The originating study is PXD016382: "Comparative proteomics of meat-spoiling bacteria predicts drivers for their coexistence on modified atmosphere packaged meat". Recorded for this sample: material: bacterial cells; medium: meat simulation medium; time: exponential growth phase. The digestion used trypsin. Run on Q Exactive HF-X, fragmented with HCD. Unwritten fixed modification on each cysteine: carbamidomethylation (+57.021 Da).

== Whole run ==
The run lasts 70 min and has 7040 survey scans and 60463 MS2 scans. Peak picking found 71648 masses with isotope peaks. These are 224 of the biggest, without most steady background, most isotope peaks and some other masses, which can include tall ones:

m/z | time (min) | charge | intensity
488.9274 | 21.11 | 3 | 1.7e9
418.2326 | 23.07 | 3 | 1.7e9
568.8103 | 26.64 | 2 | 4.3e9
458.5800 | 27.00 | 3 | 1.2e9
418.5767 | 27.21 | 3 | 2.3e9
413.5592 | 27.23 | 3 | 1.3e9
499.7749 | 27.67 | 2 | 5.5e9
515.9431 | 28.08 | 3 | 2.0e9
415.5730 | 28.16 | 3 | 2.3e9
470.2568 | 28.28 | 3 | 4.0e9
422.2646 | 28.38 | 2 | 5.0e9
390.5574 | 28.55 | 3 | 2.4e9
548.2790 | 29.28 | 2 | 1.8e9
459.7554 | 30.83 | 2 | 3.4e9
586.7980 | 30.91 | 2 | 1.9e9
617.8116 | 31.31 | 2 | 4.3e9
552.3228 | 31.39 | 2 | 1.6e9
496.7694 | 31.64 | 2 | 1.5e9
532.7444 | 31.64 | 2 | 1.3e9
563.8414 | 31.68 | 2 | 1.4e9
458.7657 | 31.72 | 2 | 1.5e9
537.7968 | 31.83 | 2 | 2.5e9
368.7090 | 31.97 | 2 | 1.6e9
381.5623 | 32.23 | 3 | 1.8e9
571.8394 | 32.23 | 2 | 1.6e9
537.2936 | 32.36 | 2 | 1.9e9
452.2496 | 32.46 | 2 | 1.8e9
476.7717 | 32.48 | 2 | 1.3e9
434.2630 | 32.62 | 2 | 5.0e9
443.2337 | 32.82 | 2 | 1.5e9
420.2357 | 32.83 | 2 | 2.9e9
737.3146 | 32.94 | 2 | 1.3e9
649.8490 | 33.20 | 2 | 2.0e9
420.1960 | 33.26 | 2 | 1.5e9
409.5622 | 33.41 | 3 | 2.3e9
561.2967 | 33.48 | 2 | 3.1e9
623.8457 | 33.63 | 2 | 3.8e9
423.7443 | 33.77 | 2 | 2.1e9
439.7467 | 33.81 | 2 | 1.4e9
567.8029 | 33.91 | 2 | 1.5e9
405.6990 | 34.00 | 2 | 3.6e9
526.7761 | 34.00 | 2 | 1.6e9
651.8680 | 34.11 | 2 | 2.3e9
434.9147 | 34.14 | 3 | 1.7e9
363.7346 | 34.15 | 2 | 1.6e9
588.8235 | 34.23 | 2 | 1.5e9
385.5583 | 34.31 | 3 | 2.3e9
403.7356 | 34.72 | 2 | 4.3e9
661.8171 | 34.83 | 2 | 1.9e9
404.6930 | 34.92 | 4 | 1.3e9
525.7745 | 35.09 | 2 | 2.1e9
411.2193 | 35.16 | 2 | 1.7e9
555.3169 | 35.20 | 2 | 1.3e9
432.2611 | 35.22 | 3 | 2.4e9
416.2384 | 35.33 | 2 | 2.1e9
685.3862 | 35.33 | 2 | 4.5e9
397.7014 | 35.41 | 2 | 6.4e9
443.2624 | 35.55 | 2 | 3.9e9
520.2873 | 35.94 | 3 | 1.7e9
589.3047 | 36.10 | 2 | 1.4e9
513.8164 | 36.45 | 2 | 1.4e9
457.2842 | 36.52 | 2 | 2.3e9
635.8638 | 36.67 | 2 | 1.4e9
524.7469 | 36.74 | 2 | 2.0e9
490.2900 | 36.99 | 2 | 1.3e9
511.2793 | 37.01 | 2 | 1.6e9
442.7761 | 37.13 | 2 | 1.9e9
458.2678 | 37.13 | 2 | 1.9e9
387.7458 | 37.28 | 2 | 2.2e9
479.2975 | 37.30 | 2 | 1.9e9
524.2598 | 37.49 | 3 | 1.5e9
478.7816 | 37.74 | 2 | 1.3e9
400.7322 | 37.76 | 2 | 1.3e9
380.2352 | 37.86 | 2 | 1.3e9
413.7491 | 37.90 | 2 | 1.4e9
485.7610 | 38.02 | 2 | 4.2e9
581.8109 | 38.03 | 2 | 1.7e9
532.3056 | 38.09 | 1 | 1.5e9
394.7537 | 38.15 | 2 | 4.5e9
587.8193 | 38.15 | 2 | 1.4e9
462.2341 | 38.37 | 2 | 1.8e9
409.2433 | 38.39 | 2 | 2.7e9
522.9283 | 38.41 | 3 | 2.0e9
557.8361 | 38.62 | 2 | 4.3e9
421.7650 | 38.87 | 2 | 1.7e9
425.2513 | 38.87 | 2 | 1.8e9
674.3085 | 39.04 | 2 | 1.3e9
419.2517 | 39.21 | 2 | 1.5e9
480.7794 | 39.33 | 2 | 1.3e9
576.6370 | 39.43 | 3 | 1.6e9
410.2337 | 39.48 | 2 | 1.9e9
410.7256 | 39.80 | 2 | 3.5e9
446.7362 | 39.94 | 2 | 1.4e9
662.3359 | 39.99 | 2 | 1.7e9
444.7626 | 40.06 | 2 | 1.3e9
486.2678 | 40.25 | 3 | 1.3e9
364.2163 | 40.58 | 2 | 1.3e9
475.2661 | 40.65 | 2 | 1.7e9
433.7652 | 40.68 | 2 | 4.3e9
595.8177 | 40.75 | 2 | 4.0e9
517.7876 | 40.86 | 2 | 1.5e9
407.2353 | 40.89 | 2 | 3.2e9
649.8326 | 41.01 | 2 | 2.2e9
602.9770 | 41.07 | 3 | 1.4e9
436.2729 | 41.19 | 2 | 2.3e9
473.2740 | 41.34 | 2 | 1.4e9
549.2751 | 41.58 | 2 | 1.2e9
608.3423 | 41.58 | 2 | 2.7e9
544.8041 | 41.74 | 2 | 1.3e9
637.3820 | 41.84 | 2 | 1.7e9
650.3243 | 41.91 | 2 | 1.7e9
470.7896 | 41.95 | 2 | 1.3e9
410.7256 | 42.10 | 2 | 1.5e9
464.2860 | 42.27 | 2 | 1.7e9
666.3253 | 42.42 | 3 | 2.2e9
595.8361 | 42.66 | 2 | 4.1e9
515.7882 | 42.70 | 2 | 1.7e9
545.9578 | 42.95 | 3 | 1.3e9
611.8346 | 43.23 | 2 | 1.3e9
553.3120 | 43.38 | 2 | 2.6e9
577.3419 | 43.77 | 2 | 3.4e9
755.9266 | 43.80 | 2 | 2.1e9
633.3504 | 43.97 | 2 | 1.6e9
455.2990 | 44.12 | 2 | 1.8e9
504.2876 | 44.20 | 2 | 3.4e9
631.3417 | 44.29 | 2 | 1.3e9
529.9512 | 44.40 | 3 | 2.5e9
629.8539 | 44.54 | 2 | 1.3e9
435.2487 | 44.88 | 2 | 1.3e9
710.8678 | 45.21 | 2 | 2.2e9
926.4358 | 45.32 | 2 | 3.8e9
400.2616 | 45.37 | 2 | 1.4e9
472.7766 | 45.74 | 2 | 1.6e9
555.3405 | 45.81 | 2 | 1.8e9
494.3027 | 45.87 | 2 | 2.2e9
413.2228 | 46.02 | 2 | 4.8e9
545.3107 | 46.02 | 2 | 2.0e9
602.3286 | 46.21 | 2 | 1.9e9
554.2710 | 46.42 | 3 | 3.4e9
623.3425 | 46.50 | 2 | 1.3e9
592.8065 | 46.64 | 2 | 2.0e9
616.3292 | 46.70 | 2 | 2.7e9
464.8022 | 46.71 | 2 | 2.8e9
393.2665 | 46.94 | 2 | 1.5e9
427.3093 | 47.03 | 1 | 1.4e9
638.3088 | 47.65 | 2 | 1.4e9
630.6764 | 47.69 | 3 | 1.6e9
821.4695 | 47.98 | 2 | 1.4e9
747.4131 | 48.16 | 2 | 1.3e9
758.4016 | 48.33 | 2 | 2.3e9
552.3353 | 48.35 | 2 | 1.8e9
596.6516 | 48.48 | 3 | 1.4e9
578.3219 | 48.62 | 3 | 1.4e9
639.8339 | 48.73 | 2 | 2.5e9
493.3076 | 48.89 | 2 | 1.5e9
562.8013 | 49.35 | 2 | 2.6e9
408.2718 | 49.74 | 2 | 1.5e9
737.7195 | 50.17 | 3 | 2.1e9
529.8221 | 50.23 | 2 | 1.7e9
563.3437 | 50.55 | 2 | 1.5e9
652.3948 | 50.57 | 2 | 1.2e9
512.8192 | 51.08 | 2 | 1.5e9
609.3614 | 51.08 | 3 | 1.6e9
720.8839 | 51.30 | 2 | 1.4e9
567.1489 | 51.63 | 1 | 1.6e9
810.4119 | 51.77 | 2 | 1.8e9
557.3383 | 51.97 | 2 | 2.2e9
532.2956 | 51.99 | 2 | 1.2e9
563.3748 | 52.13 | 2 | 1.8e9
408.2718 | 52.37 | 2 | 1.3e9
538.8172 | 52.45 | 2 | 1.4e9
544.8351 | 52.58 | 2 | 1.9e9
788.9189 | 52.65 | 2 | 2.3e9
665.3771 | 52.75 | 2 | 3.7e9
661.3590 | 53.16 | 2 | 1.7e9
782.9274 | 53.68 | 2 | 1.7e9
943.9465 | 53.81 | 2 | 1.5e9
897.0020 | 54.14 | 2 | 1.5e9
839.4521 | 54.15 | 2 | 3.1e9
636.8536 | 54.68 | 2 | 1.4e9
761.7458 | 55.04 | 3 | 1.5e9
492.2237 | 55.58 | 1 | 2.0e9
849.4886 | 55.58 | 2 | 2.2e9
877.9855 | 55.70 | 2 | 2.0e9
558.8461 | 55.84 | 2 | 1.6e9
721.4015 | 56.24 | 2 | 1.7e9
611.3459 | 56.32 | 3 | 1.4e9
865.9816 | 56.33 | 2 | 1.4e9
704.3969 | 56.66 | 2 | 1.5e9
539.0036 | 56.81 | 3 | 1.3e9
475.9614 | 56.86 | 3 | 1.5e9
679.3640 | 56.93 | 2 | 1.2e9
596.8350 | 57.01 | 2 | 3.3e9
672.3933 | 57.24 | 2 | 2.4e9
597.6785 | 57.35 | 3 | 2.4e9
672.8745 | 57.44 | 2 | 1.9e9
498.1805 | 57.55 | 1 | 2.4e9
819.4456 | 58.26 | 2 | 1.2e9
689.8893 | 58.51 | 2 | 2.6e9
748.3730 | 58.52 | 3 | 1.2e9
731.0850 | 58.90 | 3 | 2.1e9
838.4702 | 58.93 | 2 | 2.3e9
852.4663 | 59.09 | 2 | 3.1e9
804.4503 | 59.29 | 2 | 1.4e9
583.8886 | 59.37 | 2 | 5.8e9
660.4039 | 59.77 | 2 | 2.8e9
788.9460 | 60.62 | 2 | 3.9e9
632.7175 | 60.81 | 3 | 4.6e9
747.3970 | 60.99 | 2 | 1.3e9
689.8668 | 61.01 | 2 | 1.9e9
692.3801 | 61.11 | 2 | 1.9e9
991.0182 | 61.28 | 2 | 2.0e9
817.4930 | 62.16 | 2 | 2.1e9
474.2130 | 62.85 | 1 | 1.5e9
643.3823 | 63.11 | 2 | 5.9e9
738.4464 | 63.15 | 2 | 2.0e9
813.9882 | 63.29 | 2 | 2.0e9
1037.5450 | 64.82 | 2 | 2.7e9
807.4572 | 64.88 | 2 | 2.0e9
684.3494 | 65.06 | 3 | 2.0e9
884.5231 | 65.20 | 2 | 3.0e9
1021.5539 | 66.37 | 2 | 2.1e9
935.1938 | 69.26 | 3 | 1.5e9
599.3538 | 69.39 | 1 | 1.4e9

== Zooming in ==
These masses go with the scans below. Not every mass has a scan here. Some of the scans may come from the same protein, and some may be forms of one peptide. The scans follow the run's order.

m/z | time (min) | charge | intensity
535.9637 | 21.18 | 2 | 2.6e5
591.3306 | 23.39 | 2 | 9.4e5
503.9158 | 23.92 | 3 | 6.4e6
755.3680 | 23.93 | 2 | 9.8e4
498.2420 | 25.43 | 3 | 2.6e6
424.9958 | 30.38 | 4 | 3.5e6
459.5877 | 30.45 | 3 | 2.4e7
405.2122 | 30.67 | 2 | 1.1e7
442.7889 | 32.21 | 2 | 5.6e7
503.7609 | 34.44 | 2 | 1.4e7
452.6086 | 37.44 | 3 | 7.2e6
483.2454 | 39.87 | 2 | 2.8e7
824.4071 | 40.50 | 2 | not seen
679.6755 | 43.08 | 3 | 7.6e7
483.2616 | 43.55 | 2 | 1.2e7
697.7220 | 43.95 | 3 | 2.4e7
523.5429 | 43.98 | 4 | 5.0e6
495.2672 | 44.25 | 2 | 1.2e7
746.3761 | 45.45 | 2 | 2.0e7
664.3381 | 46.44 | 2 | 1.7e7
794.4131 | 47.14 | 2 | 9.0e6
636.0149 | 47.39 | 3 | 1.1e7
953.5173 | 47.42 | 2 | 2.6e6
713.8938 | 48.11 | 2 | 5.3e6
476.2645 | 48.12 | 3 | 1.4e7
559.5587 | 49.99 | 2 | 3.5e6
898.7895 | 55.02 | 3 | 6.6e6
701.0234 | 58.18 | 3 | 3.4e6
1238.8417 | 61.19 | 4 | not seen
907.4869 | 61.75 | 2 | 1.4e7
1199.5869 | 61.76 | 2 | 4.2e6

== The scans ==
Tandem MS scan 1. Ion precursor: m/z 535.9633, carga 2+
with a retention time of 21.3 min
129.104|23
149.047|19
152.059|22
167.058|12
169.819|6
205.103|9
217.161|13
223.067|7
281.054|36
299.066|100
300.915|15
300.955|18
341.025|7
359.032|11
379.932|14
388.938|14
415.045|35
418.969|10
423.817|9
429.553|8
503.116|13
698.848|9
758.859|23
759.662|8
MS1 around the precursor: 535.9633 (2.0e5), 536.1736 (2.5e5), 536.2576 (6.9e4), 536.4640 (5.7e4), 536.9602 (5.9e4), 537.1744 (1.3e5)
Peak annotations: nothing assigned
Proposed sequence: none found

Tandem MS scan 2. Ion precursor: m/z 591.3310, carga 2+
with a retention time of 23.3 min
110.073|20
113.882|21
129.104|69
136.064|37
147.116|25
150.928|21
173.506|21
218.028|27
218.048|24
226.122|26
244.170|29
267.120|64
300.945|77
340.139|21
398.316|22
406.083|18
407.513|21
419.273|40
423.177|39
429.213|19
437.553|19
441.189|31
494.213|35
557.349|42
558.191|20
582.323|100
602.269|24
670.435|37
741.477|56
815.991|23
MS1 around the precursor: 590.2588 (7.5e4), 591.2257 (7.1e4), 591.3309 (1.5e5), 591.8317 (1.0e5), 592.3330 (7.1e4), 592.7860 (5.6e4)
Peak annotations: nothing assigned
Proposed sequence: unknown

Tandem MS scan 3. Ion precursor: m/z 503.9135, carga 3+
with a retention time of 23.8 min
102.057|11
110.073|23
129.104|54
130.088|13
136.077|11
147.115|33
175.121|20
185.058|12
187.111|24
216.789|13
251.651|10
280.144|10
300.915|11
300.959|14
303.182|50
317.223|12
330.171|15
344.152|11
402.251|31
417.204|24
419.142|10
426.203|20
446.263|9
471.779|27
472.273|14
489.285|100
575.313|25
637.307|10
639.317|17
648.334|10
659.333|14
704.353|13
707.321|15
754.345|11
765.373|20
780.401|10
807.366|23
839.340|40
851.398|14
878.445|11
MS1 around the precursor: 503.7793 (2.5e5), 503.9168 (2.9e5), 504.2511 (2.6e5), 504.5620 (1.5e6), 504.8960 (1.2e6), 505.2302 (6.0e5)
Peak annotations: imm(E) 102.057, imm(H) 110.073, y1-H2O 129.104, y1-NH3 130.088, imm(Y) 136.077, y1 147.115, y2-NH3 187.111, b3 280.144, b6 2+ 330.171, b4 417.204, y8 2+ 426.203, y6 639.317, b6 659.333, y7 754.345, y8 851.398
Proposed sequence: AAHHIEPDGTYNGK (prob. 90%)

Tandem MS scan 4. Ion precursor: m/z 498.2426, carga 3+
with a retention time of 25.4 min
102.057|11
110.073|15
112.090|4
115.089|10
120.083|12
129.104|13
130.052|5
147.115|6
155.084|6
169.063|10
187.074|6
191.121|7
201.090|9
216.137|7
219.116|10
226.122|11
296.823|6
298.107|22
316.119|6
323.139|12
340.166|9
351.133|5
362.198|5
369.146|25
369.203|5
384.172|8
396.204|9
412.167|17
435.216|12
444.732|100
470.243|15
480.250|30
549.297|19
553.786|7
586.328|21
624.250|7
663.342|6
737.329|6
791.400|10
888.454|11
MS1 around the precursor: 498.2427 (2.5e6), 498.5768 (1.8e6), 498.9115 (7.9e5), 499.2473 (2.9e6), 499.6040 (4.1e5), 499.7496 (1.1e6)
Peak annotations: imm(F) 120.083, y1 147.115, y4 435.216
Proposed sequence: DYFVGFETVSSNK (prob. 20%); AAHHIEPDGTYN(-nh3)GK (prob. 20%); something else (prob. 60%)

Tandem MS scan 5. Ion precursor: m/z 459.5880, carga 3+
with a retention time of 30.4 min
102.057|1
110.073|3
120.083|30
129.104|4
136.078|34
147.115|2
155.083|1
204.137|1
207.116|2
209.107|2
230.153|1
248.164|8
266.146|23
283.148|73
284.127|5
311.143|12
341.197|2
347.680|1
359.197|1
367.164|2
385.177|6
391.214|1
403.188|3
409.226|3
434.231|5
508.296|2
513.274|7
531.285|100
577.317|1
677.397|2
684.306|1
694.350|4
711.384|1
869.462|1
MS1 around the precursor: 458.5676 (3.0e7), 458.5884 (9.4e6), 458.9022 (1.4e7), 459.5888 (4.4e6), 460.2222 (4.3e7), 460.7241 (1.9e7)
Peak annotations: imm(E) 102.057, imm(H) 110.073, y1-H2O 129.104, y1 147.115, y2 204.137, b2 209.107, y3 341.197, b4-H2O 391.214, b4 409.226, b5 508.296, b6-H2O 577.317, y6 711.384, y8 869.462
Proposed sequence: HASLVSAEQLHGK (prob. 90%)

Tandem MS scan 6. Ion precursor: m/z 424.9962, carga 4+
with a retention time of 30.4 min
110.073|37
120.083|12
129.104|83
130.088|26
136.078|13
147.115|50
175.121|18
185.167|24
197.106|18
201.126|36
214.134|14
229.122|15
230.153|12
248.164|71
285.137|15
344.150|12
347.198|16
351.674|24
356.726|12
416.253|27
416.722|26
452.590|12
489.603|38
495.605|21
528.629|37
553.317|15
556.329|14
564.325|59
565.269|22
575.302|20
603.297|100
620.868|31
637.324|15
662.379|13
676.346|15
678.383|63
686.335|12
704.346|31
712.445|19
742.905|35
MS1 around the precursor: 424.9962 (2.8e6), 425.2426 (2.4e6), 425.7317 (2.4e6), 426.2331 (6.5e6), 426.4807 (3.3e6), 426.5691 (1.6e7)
Peak annotations: y1 175.121, a2 185.167, internal VED 344.150, y11 3+ 452.590, y12 3+ 495.605, y13 3+ 528.629, y9 2+ 564.325, y10 2+ 620.868, y11 2+ 678.383, y12 2+ 742.905
Proposed sequence: IVEDISKRPQVQER (prob. 90%)

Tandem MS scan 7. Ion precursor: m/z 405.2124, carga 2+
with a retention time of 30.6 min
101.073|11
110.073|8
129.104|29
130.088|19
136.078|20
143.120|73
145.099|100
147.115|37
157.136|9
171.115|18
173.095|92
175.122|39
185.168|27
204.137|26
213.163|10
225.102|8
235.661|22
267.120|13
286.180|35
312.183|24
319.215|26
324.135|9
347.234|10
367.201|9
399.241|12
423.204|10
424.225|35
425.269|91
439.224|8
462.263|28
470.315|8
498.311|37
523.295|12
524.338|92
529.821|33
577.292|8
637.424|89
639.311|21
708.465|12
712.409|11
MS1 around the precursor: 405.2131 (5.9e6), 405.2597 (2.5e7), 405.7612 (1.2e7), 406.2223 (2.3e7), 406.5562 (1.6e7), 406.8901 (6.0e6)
Peak annotations: y1-NH3 130.088, imm(Y) 136.078, a2 143.120, y1 147.115, b2 171.115, y3 439.224, y5 639.311
Proposed sequence: GLAEYEK (prob. 75%); something else (prob. 25%)

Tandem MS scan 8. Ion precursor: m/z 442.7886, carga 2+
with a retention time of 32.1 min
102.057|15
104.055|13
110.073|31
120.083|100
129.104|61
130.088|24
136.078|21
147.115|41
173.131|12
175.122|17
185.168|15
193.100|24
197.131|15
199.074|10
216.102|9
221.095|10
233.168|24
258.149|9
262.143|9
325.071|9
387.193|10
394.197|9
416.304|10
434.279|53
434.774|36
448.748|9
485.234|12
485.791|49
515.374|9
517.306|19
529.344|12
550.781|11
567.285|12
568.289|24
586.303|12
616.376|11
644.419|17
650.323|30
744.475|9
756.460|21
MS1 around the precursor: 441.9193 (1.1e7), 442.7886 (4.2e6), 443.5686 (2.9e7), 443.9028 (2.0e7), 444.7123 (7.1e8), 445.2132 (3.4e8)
Peak annotations: y1-NH3 130.088, y1 147.115, y5 529.344, y8 756.460
Proposed sequence: KGGLPVSVK (prob. 90%)

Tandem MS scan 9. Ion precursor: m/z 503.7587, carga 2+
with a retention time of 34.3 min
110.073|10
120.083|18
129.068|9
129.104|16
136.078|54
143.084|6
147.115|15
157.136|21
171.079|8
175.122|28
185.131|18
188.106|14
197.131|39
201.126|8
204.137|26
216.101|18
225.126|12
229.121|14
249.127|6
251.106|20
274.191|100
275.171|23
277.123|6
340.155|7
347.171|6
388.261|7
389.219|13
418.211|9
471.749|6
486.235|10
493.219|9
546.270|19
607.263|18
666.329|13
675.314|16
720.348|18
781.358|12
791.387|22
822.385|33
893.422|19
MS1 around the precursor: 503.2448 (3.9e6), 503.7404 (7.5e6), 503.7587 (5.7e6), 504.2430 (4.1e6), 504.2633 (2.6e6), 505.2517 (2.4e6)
Peak annotations: imm(F) 120.083, a2 157.136, y1 175.122, b2 185.131, y3 347.171, y4 418.211, y5 546.270, y6 675.314, y7 822.385, y8 893.422
Proposed sequence: IAFEQAGDR (prob. 99%)

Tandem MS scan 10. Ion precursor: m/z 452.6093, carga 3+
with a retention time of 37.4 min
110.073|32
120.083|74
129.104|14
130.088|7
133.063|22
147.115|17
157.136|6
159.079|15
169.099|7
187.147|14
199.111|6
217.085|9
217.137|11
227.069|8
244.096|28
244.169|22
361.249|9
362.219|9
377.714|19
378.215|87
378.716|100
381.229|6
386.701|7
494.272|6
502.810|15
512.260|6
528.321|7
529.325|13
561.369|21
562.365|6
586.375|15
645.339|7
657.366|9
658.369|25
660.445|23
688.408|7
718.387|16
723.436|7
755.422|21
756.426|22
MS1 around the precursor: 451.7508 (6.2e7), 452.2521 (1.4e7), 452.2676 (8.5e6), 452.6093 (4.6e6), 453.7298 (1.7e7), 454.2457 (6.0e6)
Peak annotations: imm(H) 110.073, a2 187.147, y7 2+ 362.219, y10 2+ 502.810, y6 586.375, y7 723.436
Proposed sequence: TLHPAIHGGLLAR (prob. 90%)

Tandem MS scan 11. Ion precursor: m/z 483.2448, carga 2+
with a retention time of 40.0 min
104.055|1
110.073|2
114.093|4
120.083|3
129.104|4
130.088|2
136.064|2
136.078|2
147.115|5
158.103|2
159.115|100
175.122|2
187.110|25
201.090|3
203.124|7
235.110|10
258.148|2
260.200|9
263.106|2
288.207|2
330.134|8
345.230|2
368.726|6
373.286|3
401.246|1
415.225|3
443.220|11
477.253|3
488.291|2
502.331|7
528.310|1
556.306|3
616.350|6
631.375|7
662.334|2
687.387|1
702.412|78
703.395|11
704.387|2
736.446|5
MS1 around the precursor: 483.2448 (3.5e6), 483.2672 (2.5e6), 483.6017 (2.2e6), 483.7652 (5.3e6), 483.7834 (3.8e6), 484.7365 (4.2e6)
Peak annotations: imm(F) 120.083, y1 175.122, a2 235.110, b2 263.106, y2 288.207, y4 488.291, y6 616.350
Proposed sequence: DFSGAAELR (prob. 90%)

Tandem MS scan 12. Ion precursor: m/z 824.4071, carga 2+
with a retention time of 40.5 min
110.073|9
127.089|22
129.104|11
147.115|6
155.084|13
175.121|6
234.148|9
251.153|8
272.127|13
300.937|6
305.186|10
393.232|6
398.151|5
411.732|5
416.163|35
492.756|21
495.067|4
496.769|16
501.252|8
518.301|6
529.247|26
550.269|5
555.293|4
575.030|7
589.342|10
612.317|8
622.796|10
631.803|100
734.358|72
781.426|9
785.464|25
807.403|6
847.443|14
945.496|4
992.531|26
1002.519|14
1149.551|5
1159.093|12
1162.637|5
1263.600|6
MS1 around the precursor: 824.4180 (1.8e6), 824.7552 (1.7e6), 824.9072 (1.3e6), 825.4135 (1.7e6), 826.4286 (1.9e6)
Peak annotations: a2 129.104, y1 147.115, y2 234.148, b3 272.127, y3 305.186, y8 2+ 393.232, y10-H2O 2+ 492.756, y5 518.301, y6 589.342, y8 785.464, y9 945.496, y10 1002.519, y11 1149.551, y12 1263.600
Proposed sequence: GVDLNM(ox)GCPVANVASK (prob. 99%)

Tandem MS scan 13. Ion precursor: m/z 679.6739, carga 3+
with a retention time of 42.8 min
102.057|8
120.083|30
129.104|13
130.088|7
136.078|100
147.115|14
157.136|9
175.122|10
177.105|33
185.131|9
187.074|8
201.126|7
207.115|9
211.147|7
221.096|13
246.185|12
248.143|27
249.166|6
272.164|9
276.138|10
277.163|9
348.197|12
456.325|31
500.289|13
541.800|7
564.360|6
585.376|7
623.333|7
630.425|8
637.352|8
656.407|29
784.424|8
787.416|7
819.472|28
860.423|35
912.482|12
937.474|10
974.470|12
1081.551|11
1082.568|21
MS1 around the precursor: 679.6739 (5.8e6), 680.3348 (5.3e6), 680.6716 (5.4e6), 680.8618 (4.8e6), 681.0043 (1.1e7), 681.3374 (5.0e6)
Peak annotations: imm(E) 102.057, imm(F) 120.083, y1-H2O 129.104, y1-NH3 130.088, imm(Y) 136.078, y1 147.115, internal GE 187.074, internal PI 211.147, b2 221.096, y2 246.185, y4 456.325, y6 656.407, y14 2+ 787.416, y7 819.472, y17 2+ 937.474
Proposed sequence: YGENPHQSASFYAEPIVK (prob. 90%)
Further peaks fit a co-eluting peptide: IYAVQFHPEVR [z=2] - y1 175.122, b3 348.197, y4 500.289, y5 637.352, y6 784.424, y7 912.482

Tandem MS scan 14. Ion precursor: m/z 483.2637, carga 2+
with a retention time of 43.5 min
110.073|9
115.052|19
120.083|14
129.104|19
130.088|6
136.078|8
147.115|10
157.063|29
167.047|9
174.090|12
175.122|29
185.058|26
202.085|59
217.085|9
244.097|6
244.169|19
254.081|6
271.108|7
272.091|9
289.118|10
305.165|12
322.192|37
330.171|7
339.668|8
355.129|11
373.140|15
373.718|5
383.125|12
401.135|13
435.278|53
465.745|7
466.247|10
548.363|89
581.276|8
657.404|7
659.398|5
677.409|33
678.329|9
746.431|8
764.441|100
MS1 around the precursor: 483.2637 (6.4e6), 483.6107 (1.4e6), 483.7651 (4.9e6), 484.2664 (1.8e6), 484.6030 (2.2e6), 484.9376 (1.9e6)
Peak annotations: imm(F) 120.083, a2 174.090, y1 175.122, b2-NH3 185.058, b2 202.085, internal SE 217.085, b3-H2O 271.108, b3-NH3 272.091, b3 289.118, y2-NH3 305.165, y2 322.192, internal SEL 330.171, y6-H2O 2+ 373.718, b4-NH3 401.135, y3 435.278, y4 548.363, y5-H2O 659.398, y5 677.409, y6-H2O 746.431, y6 764.441
Proposed sequence: SNSELIFR (prob. 99%)

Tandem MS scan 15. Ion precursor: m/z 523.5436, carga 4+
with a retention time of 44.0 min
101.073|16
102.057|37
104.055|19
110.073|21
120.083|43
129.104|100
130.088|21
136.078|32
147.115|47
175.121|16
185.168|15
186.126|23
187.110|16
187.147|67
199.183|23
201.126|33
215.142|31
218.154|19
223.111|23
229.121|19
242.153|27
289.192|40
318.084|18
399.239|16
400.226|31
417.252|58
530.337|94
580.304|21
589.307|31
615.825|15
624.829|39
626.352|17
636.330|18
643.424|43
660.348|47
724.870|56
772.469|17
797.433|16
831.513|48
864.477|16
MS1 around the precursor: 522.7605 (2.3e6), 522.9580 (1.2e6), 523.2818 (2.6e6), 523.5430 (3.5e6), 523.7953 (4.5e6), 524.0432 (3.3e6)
Peak annotations: imm(Q) 101.073, imm(E) 102.057, imm(H) 110.073, y1-H2O 129.104, y1-NH3 130.088, y1 147.115, b2 186.126, y2-NH3 201.126, y2 218.154, internal IQ 242.153, y3 289.192, y4-H2O 399.239, y4-NH3 400.226, y4 417.252, y5 530.337, b12-H2O 2+ 580.304, b12 2+ 589.307, b13-H2O 2+ 615.825, b13 2+ 624.829, y6 643.424, b14 2+ 660.348, b15 2+ 724.870, y7 772.469, b9 864.477
Proposed sequence: GKGSGLINHPDTAAEIIQAAK (prob. 99%)

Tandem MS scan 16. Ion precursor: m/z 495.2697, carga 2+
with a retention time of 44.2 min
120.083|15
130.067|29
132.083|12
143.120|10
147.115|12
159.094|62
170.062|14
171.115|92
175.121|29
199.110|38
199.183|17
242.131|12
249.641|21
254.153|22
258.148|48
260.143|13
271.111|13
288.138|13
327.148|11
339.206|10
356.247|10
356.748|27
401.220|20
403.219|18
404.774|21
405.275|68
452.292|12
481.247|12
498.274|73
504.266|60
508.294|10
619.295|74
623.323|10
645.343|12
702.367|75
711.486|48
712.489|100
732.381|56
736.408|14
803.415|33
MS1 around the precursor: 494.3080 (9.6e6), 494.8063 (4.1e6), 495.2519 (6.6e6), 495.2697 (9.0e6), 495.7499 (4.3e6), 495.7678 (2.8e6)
Peak annotations: y1 175.121, b3 258.148, y3 403.219, y4 504.266, y5 619.295, y6 732.381
Proposed sequence: SGLLDTPMR (prob. 90%)
Further peaks fit a co-eluting peptide: WTGFPPER [z=2] - b2 288.138, y3 401.220, y4 498.274, y5 645.343, y6 702.367, y7 803.415

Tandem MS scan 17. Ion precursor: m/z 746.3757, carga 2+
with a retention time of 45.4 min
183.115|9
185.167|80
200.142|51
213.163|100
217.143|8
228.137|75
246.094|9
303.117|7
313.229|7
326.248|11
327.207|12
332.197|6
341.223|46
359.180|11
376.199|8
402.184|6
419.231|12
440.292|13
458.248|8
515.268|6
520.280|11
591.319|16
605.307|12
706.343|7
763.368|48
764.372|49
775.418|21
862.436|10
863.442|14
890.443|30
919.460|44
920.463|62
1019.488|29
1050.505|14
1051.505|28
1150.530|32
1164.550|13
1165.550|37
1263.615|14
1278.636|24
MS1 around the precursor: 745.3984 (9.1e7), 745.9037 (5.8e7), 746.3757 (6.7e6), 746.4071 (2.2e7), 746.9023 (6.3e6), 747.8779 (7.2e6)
Peak annotations: nothing assigned
Proposed sequence: unassigned

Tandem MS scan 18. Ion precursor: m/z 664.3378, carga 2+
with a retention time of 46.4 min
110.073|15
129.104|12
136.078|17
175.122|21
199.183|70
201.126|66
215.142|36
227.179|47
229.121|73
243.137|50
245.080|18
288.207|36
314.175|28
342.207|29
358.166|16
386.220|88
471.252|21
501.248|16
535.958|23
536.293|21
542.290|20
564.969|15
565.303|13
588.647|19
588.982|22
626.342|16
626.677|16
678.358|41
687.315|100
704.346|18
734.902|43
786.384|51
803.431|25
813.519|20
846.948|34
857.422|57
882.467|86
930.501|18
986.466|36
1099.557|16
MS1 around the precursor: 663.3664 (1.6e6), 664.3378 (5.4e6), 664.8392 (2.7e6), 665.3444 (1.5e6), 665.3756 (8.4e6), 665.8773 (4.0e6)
Peak annotations: y1 175.122, internal IL-CO 199.183, a2 201.126, internal LE-CO 215.142, internal IL 227.179, b2 229.121, internal LE 243.137, internal ED 245.080, internal LEA 314.175, b3 342.207, y3 386.220, b4 471.252, y4 501.248, b5 542.290, y6 687.315, y7 786.384, y8 857.422, y9 986.466, y10 1099.557
Proposed sequence: DILEAVGEDPNR (prob. 99%)

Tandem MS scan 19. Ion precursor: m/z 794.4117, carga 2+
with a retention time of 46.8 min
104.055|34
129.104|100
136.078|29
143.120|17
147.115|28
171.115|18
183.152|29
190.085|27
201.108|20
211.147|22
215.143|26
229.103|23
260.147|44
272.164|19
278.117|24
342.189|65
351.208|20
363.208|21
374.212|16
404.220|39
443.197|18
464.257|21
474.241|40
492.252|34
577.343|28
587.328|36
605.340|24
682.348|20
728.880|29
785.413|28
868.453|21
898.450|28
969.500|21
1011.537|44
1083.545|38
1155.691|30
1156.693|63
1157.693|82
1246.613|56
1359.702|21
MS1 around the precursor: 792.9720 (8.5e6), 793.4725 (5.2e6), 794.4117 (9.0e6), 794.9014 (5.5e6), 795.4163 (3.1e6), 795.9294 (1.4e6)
Peak annotations: nothing assigned
Proposed sequence: not identified

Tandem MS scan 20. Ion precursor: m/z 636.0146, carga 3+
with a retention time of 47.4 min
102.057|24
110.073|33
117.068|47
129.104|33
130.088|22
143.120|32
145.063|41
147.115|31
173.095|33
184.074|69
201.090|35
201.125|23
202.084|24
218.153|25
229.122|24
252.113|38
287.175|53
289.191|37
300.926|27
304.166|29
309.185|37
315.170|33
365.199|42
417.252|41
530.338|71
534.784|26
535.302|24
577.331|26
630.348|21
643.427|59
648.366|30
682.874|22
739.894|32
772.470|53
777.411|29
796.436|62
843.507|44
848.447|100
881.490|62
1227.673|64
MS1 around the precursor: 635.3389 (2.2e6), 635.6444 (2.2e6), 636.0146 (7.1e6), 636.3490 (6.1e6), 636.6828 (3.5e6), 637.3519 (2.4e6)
Against scan 15, this peptide measures about 185.12 Da lighter. Shared peaks include scan 15's y1, y2, y3, y4, y5, y6 and y7.
Peak annotations: imm(E) 102.057, imm(H) 110.073, a2 117.068, y1-H2O 129.104, y1-NH3 130.088, b2 145.063, y1 147.115, internal TA 173.095, b3-H2O 184.074, internal AE 201.090, y2-NH3 201.125, b3 202.084, y2 218.153, internal NH 252.113, a4 287.175, y3 289.191, b4 315.170, internal INH 365.199, y4 417.252, y5 530.338, y6 643.427, y13 2+ 682.874, y14 2+ 739.894, y7 772.470, y15 2+ 796.436, y8 843.507, y17 2+ 881.490, y12 1227.673
Proposed sequence: GSGLINHPDTAAEIIQAAK (prob. 99%)

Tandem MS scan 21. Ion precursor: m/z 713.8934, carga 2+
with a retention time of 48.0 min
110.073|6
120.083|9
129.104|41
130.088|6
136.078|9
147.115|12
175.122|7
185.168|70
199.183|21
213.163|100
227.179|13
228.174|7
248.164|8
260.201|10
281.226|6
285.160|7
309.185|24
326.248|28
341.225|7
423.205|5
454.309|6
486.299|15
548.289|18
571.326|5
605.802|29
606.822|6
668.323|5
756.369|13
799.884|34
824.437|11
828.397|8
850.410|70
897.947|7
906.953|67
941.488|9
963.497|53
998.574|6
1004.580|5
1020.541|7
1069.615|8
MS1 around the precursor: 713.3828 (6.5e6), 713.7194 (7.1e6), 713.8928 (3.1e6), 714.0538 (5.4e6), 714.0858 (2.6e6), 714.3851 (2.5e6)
Peak annotations: imm(H) 110.073, y1-H2O 129.104, y1-NH3 130.088, imm(Y) 136.078, y1 147.115, y2 260.201, b4 423.205, y4 486.299, y9 2+ 571.326, b7 828.397, b8 941.488, y8 1004.580
Proposed sequence: VDAHYEIIPEIK (prob. 90%)

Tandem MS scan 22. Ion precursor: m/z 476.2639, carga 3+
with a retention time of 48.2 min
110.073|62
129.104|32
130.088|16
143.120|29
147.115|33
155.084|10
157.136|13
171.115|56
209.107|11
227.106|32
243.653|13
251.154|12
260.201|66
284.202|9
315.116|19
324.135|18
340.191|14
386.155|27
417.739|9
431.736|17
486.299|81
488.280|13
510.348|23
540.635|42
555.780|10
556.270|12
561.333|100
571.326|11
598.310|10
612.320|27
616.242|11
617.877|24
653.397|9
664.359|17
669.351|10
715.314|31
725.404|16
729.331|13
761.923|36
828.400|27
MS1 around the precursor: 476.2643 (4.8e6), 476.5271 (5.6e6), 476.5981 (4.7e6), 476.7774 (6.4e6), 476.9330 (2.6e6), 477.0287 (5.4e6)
The same neutral mass as scan 21, in a different charge state and at about the same time. Recurring here: that scan's b7, y1, y2, y4 and y9 2+.
Peak annotations: imm(H) 110.073, y1-H2O 129.104, y1-NH3 130.088, y1 147.115, y4 2+ 243.653, y2 260.201, internal DAH 324.135, internal IPE 340.191, y4 486.299, y9 2+ 571.326, y11 2+ 664.359, b6 715.314, b7 828.400
Proposed sequence: VDAHYEIIPEIK (prob. 99%)

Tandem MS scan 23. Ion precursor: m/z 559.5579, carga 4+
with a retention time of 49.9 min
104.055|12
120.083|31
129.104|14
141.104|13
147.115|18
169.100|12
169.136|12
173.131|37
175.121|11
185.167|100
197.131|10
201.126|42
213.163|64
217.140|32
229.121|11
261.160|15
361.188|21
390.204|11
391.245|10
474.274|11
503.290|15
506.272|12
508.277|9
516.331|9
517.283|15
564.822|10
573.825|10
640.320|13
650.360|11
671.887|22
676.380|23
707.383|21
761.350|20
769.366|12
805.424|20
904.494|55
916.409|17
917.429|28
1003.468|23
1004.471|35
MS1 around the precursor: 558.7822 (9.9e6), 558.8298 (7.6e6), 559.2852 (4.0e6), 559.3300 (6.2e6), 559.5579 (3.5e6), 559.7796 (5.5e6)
Peak annotations: y1 175.121, y3 361.188, y4 474.274, b9-H2O 2+ 508.277, b9 2+ 517.283, b10-H2O 2+ 564.822, b10 2+ 573.825, b12-H2O 2+ 671.887, y7 761.350
Proposed sequence: LRDEIAPHTLLTIN(deam)GDIADR at M+1 (prob. 60%); something else (prob. 40%)

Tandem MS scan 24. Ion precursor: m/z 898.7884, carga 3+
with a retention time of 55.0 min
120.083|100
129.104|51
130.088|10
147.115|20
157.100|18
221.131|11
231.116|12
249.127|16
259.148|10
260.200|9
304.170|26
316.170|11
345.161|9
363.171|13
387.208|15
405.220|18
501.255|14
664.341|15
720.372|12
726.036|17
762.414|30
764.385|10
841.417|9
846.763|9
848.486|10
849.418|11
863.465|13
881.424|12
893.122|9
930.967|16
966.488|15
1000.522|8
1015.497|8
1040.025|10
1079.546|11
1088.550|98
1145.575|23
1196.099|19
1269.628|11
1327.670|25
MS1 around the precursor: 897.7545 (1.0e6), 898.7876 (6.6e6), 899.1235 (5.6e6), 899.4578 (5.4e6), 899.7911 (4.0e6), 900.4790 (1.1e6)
Peak annotations: imm(F) 120.083, a2 129.104, y1-NH3 130.088, y1 147.115, b2 157.100, internal FT-CO 221.131, internal FT-H2O 231.116, internal FT 249.127, y2 260.200, b3 304.170, internal PFA 316.170, internal FTN-H2O 345.161, internal FTN 363.171, b4-H2O 387.208, b4 405.220, b5-H2O 501.255, y11 2+ 664.341, y6 762.414, y21 3+ 846.763, y7 863.465, y15 2+ 930.967, y16 2+ 966.488, y8 1000.522, b18 2+ 1015.497, y17 2+ 1040.025, y18-H2O 2+ 1079.546, y18 2+ 1088.550, y19 2+ 1145.575, y20 2+ 1196.099, y21 2+ 1269.628, y11 1327.670
Proposed sequence: GVFTNPFAFEKEPTEHTPEEFLK (prob. 99%)

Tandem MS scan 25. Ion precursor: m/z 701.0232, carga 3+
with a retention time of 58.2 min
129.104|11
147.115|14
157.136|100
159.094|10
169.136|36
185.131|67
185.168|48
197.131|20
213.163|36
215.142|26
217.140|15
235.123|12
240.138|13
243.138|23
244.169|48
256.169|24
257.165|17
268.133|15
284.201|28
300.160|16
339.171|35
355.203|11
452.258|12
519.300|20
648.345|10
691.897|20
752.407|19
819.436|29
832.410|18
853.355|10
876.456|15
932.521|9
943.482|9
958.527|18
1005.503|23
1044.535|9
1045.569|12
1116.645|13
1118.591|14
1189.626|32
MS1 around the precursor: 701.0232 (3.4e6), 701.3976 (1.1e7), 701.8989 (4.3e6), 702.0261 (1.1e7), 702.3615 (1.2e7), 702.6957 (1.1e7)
Peak annotations: y1 147.115, b8 853.355, y8-NH3 932.521, y10-NH3 1118.591
Proposed sequence: HMNPCGVGLGETIEQAFLK (prob. 60%); something else (prob. 40%)

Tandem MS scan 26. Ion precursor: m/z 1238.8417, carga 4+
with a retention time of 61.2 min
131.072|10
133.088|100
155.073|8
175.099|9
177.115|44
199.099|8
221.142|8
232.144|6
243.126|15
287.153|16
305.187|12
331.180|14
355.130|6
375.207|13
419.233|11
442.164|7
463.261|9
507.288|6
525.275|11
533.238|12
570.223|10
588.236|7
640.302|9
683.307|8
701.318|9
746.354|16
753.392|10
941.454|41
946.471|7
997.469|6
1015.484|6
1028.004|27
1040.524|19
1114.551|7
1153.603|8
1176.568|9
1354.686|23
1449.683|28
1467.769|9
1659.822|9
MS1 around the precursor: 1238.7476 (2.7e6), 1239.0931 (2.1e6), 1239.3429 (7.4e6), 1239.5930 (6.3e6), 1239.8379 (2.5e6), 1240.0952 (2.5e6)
Peak annotations: nothing assigned
Proposed sequence: not identified

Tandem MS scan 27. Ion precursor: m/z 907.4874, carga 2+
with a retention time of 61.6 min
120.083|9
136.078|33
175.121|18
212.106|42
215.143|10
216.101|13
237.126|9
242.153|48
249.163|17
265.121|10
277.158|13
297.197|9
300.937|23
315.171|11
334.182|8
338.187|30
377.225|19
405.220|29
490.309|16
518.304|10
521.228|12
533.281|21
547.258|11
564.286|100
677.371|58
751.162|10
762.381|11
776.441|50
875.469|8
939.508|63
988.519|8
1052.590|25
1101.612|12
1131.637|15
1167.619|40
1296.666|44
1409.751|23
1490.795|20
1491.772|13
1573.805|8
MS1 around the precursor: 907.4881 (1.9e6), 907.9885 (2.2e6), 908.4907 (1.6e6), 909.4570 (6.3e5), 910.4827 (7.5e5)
Peak annotations: imm(Y) 136.078, y1 175.121, b3 242.153, internal IY-CO 249.163, internal IY 277.158, internal GIY 334.182, y2 338.187, a4 377.225, b4 405.220, a5 490.309, b5 518.304, internal YLED 521.228, y4-NH3 547.258, y4 564.286, y5 677.371, b7 762.381, y6 776.441, b8 875.469, y7 939.508, y8 1052.590, y9 1167.619, y10 1296.666, y11 1409.751
Proposed sequence: AGIYLEDLYVLPEYR (prob. 99%)

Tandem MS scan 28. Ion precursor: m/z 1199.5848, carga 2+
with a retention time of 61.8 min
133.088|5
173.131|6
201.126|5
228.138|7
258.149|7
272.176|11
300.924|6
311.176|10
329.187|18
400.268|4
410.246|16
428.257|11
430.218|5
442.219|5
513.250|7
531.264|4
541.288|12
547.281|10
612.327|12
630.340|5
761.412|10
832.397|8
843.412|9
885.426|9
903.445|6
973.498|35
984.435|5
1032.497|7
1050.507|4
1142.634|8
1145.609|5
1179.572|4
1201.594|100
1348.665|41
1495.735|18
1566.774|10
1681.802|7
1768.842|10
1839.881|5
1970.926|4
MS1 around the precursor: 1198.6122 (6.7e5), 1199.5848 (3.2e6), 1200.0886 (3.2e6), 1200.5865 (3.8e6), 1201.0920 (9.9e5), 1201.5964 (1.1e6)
Peak annotations: a2 173.131, b2 201.126, internal VGA 228.138, b3 258.149, b4-H2O 311.176, b4 329.187, b5-H2O 410.246, b5 428.257, b6-H2O 541.288, y5 547.281, b7-H2O 612.327, b7 630.340, y7 761.412, b9 832.397, b10-H2O 885.426, b10 903.445, y9 973.498, b11-H2O 1032.497, b11 1050.507, b12-H2O 1179.572, y11 1201.594, y12 1348.665, y13 1495.735, y14 1566.774, y15 1681.802, y16 1768.842, y17 1839.881, y18 1970.926
Proposed sequence: TVGAVMASDAFFPMPDTIEEAAK (prob. 99%)

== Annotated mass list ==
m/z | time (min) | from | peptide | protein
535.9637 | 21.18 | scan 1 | unassigned | -
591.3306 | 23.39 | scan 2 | unassigned | -
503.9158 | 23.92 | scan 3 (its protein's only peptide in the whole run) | AAHHIEPDGTYNGK | rpmF (rests on one peptide)
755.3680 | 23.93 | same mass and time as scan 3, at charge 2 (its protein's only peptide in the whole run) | AAHHIEPDGTYNGK | rpmF (rests on one peptide)
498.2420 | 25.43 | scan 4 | DYFVGFETVSSNK (only a guess) | Short chain dehydrogenase (A0A1D2K6P8), if the peptide is right
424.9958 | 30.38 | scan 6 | IVEDISKRPQVQER | folE
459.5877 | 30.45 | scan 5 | HASLVSAEQLHGK | purH
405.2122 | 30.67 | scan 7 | GLAEYEK (uncertain) | N-acetyltransferase (A0A1D2LUK0), if the peptide is right
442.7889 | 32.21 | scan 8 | KGGLPVSVK | dusC
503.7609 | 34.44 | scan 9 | IAFEQAGDR | purH
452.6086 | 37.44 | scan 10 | TLHPAIHGGLLAR | purH
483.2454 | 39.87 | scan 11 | DFSGAAELR | dusC
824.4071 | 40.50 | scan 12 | GVDLNM(ox)GCPVANVASK | dusC
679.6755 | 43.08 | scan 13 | YGENPHQSASFYAEPIVK | purH
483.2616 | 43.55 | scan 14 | SNSELIFR | N-acetyltransferase (A0A1D2LUK0)
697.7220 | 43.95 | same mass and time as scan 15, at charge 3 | GKGSGLINHPDTAAEIIQAAK | dusC
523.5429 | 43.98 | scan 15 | GKGSGLINHPDTAAEIIQAAK | dusC
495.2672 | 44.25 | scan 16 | SGLLDTPMR | folE
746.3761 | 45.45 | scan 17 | unassigned | -
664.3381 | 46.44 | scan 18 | DILEAVGEDPNR | folE
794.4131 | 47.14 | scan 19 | unassigned | -
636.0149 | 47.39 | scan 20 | GSGLINHPDTAAEIIQAAK | dusC
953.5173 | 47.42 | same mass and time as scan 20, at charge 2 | GSGLINHPDTAAEIIQAAK | dusC
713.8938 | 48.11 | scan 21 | VDAHYEIIPEIK | dusC
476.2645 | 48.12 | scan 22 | VDAHYEIIPEIK | dusC
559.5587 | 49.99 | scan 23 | LRDEIAPHTLLTIN(deam)GDIADR at M+1 (uncertain) | dusC, if the peptide is right
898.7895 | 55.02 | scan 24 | GVFTNPFAFEKEPTEHTPEEFLK | dusC
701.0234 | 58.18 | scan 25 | HMNPCGVGLGETIEQAFLK (uncertain) | purH, if the peptide is right
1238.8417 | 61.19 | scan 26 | unassigned | -
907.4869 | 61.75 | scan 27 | AGIYLEDLYVLPEYR | N-acetyltransferase (A0A1D2LUK0)
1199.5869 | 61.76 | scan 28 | TVGAVMASDAFFPMPDTIEEAAK | purH

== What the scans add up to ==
- Scans 5, 9, 10, 13 and 28: 5 peptides of Bifunctional purine biosynthesis protein PurH (purH, A0A2X0QCJ1). These scans cover residues 64-76, 213-243 and 442-473 of its 512 residues. Scan 25 may belong here too.
- Scans 6, 16 and 18: 3 peptides of GTP cyclohydrolase 1 (folE, A0A1D2KB87). These scans cover residues 14-34 and 108-121 of its 186 residues.
- Scans 8, 11, 12, 15, 20, 21, 22 and 24: 7 peptides of tRNA-dihydrouridine synthase (dusC, A0A1D2KS62). These scans cover residues 100-145, 184-195, 236-258 and 292-300 of its 325 residues. Scan 23 may belong here too.
- Scans 14 and 27: 2 peptides of N-acetyltransferase (CNY62_00750, A0A1D2LUK0). These scans cover residues 2-9 and 81-95 of its 165 residues. Scan 7 may belong here too.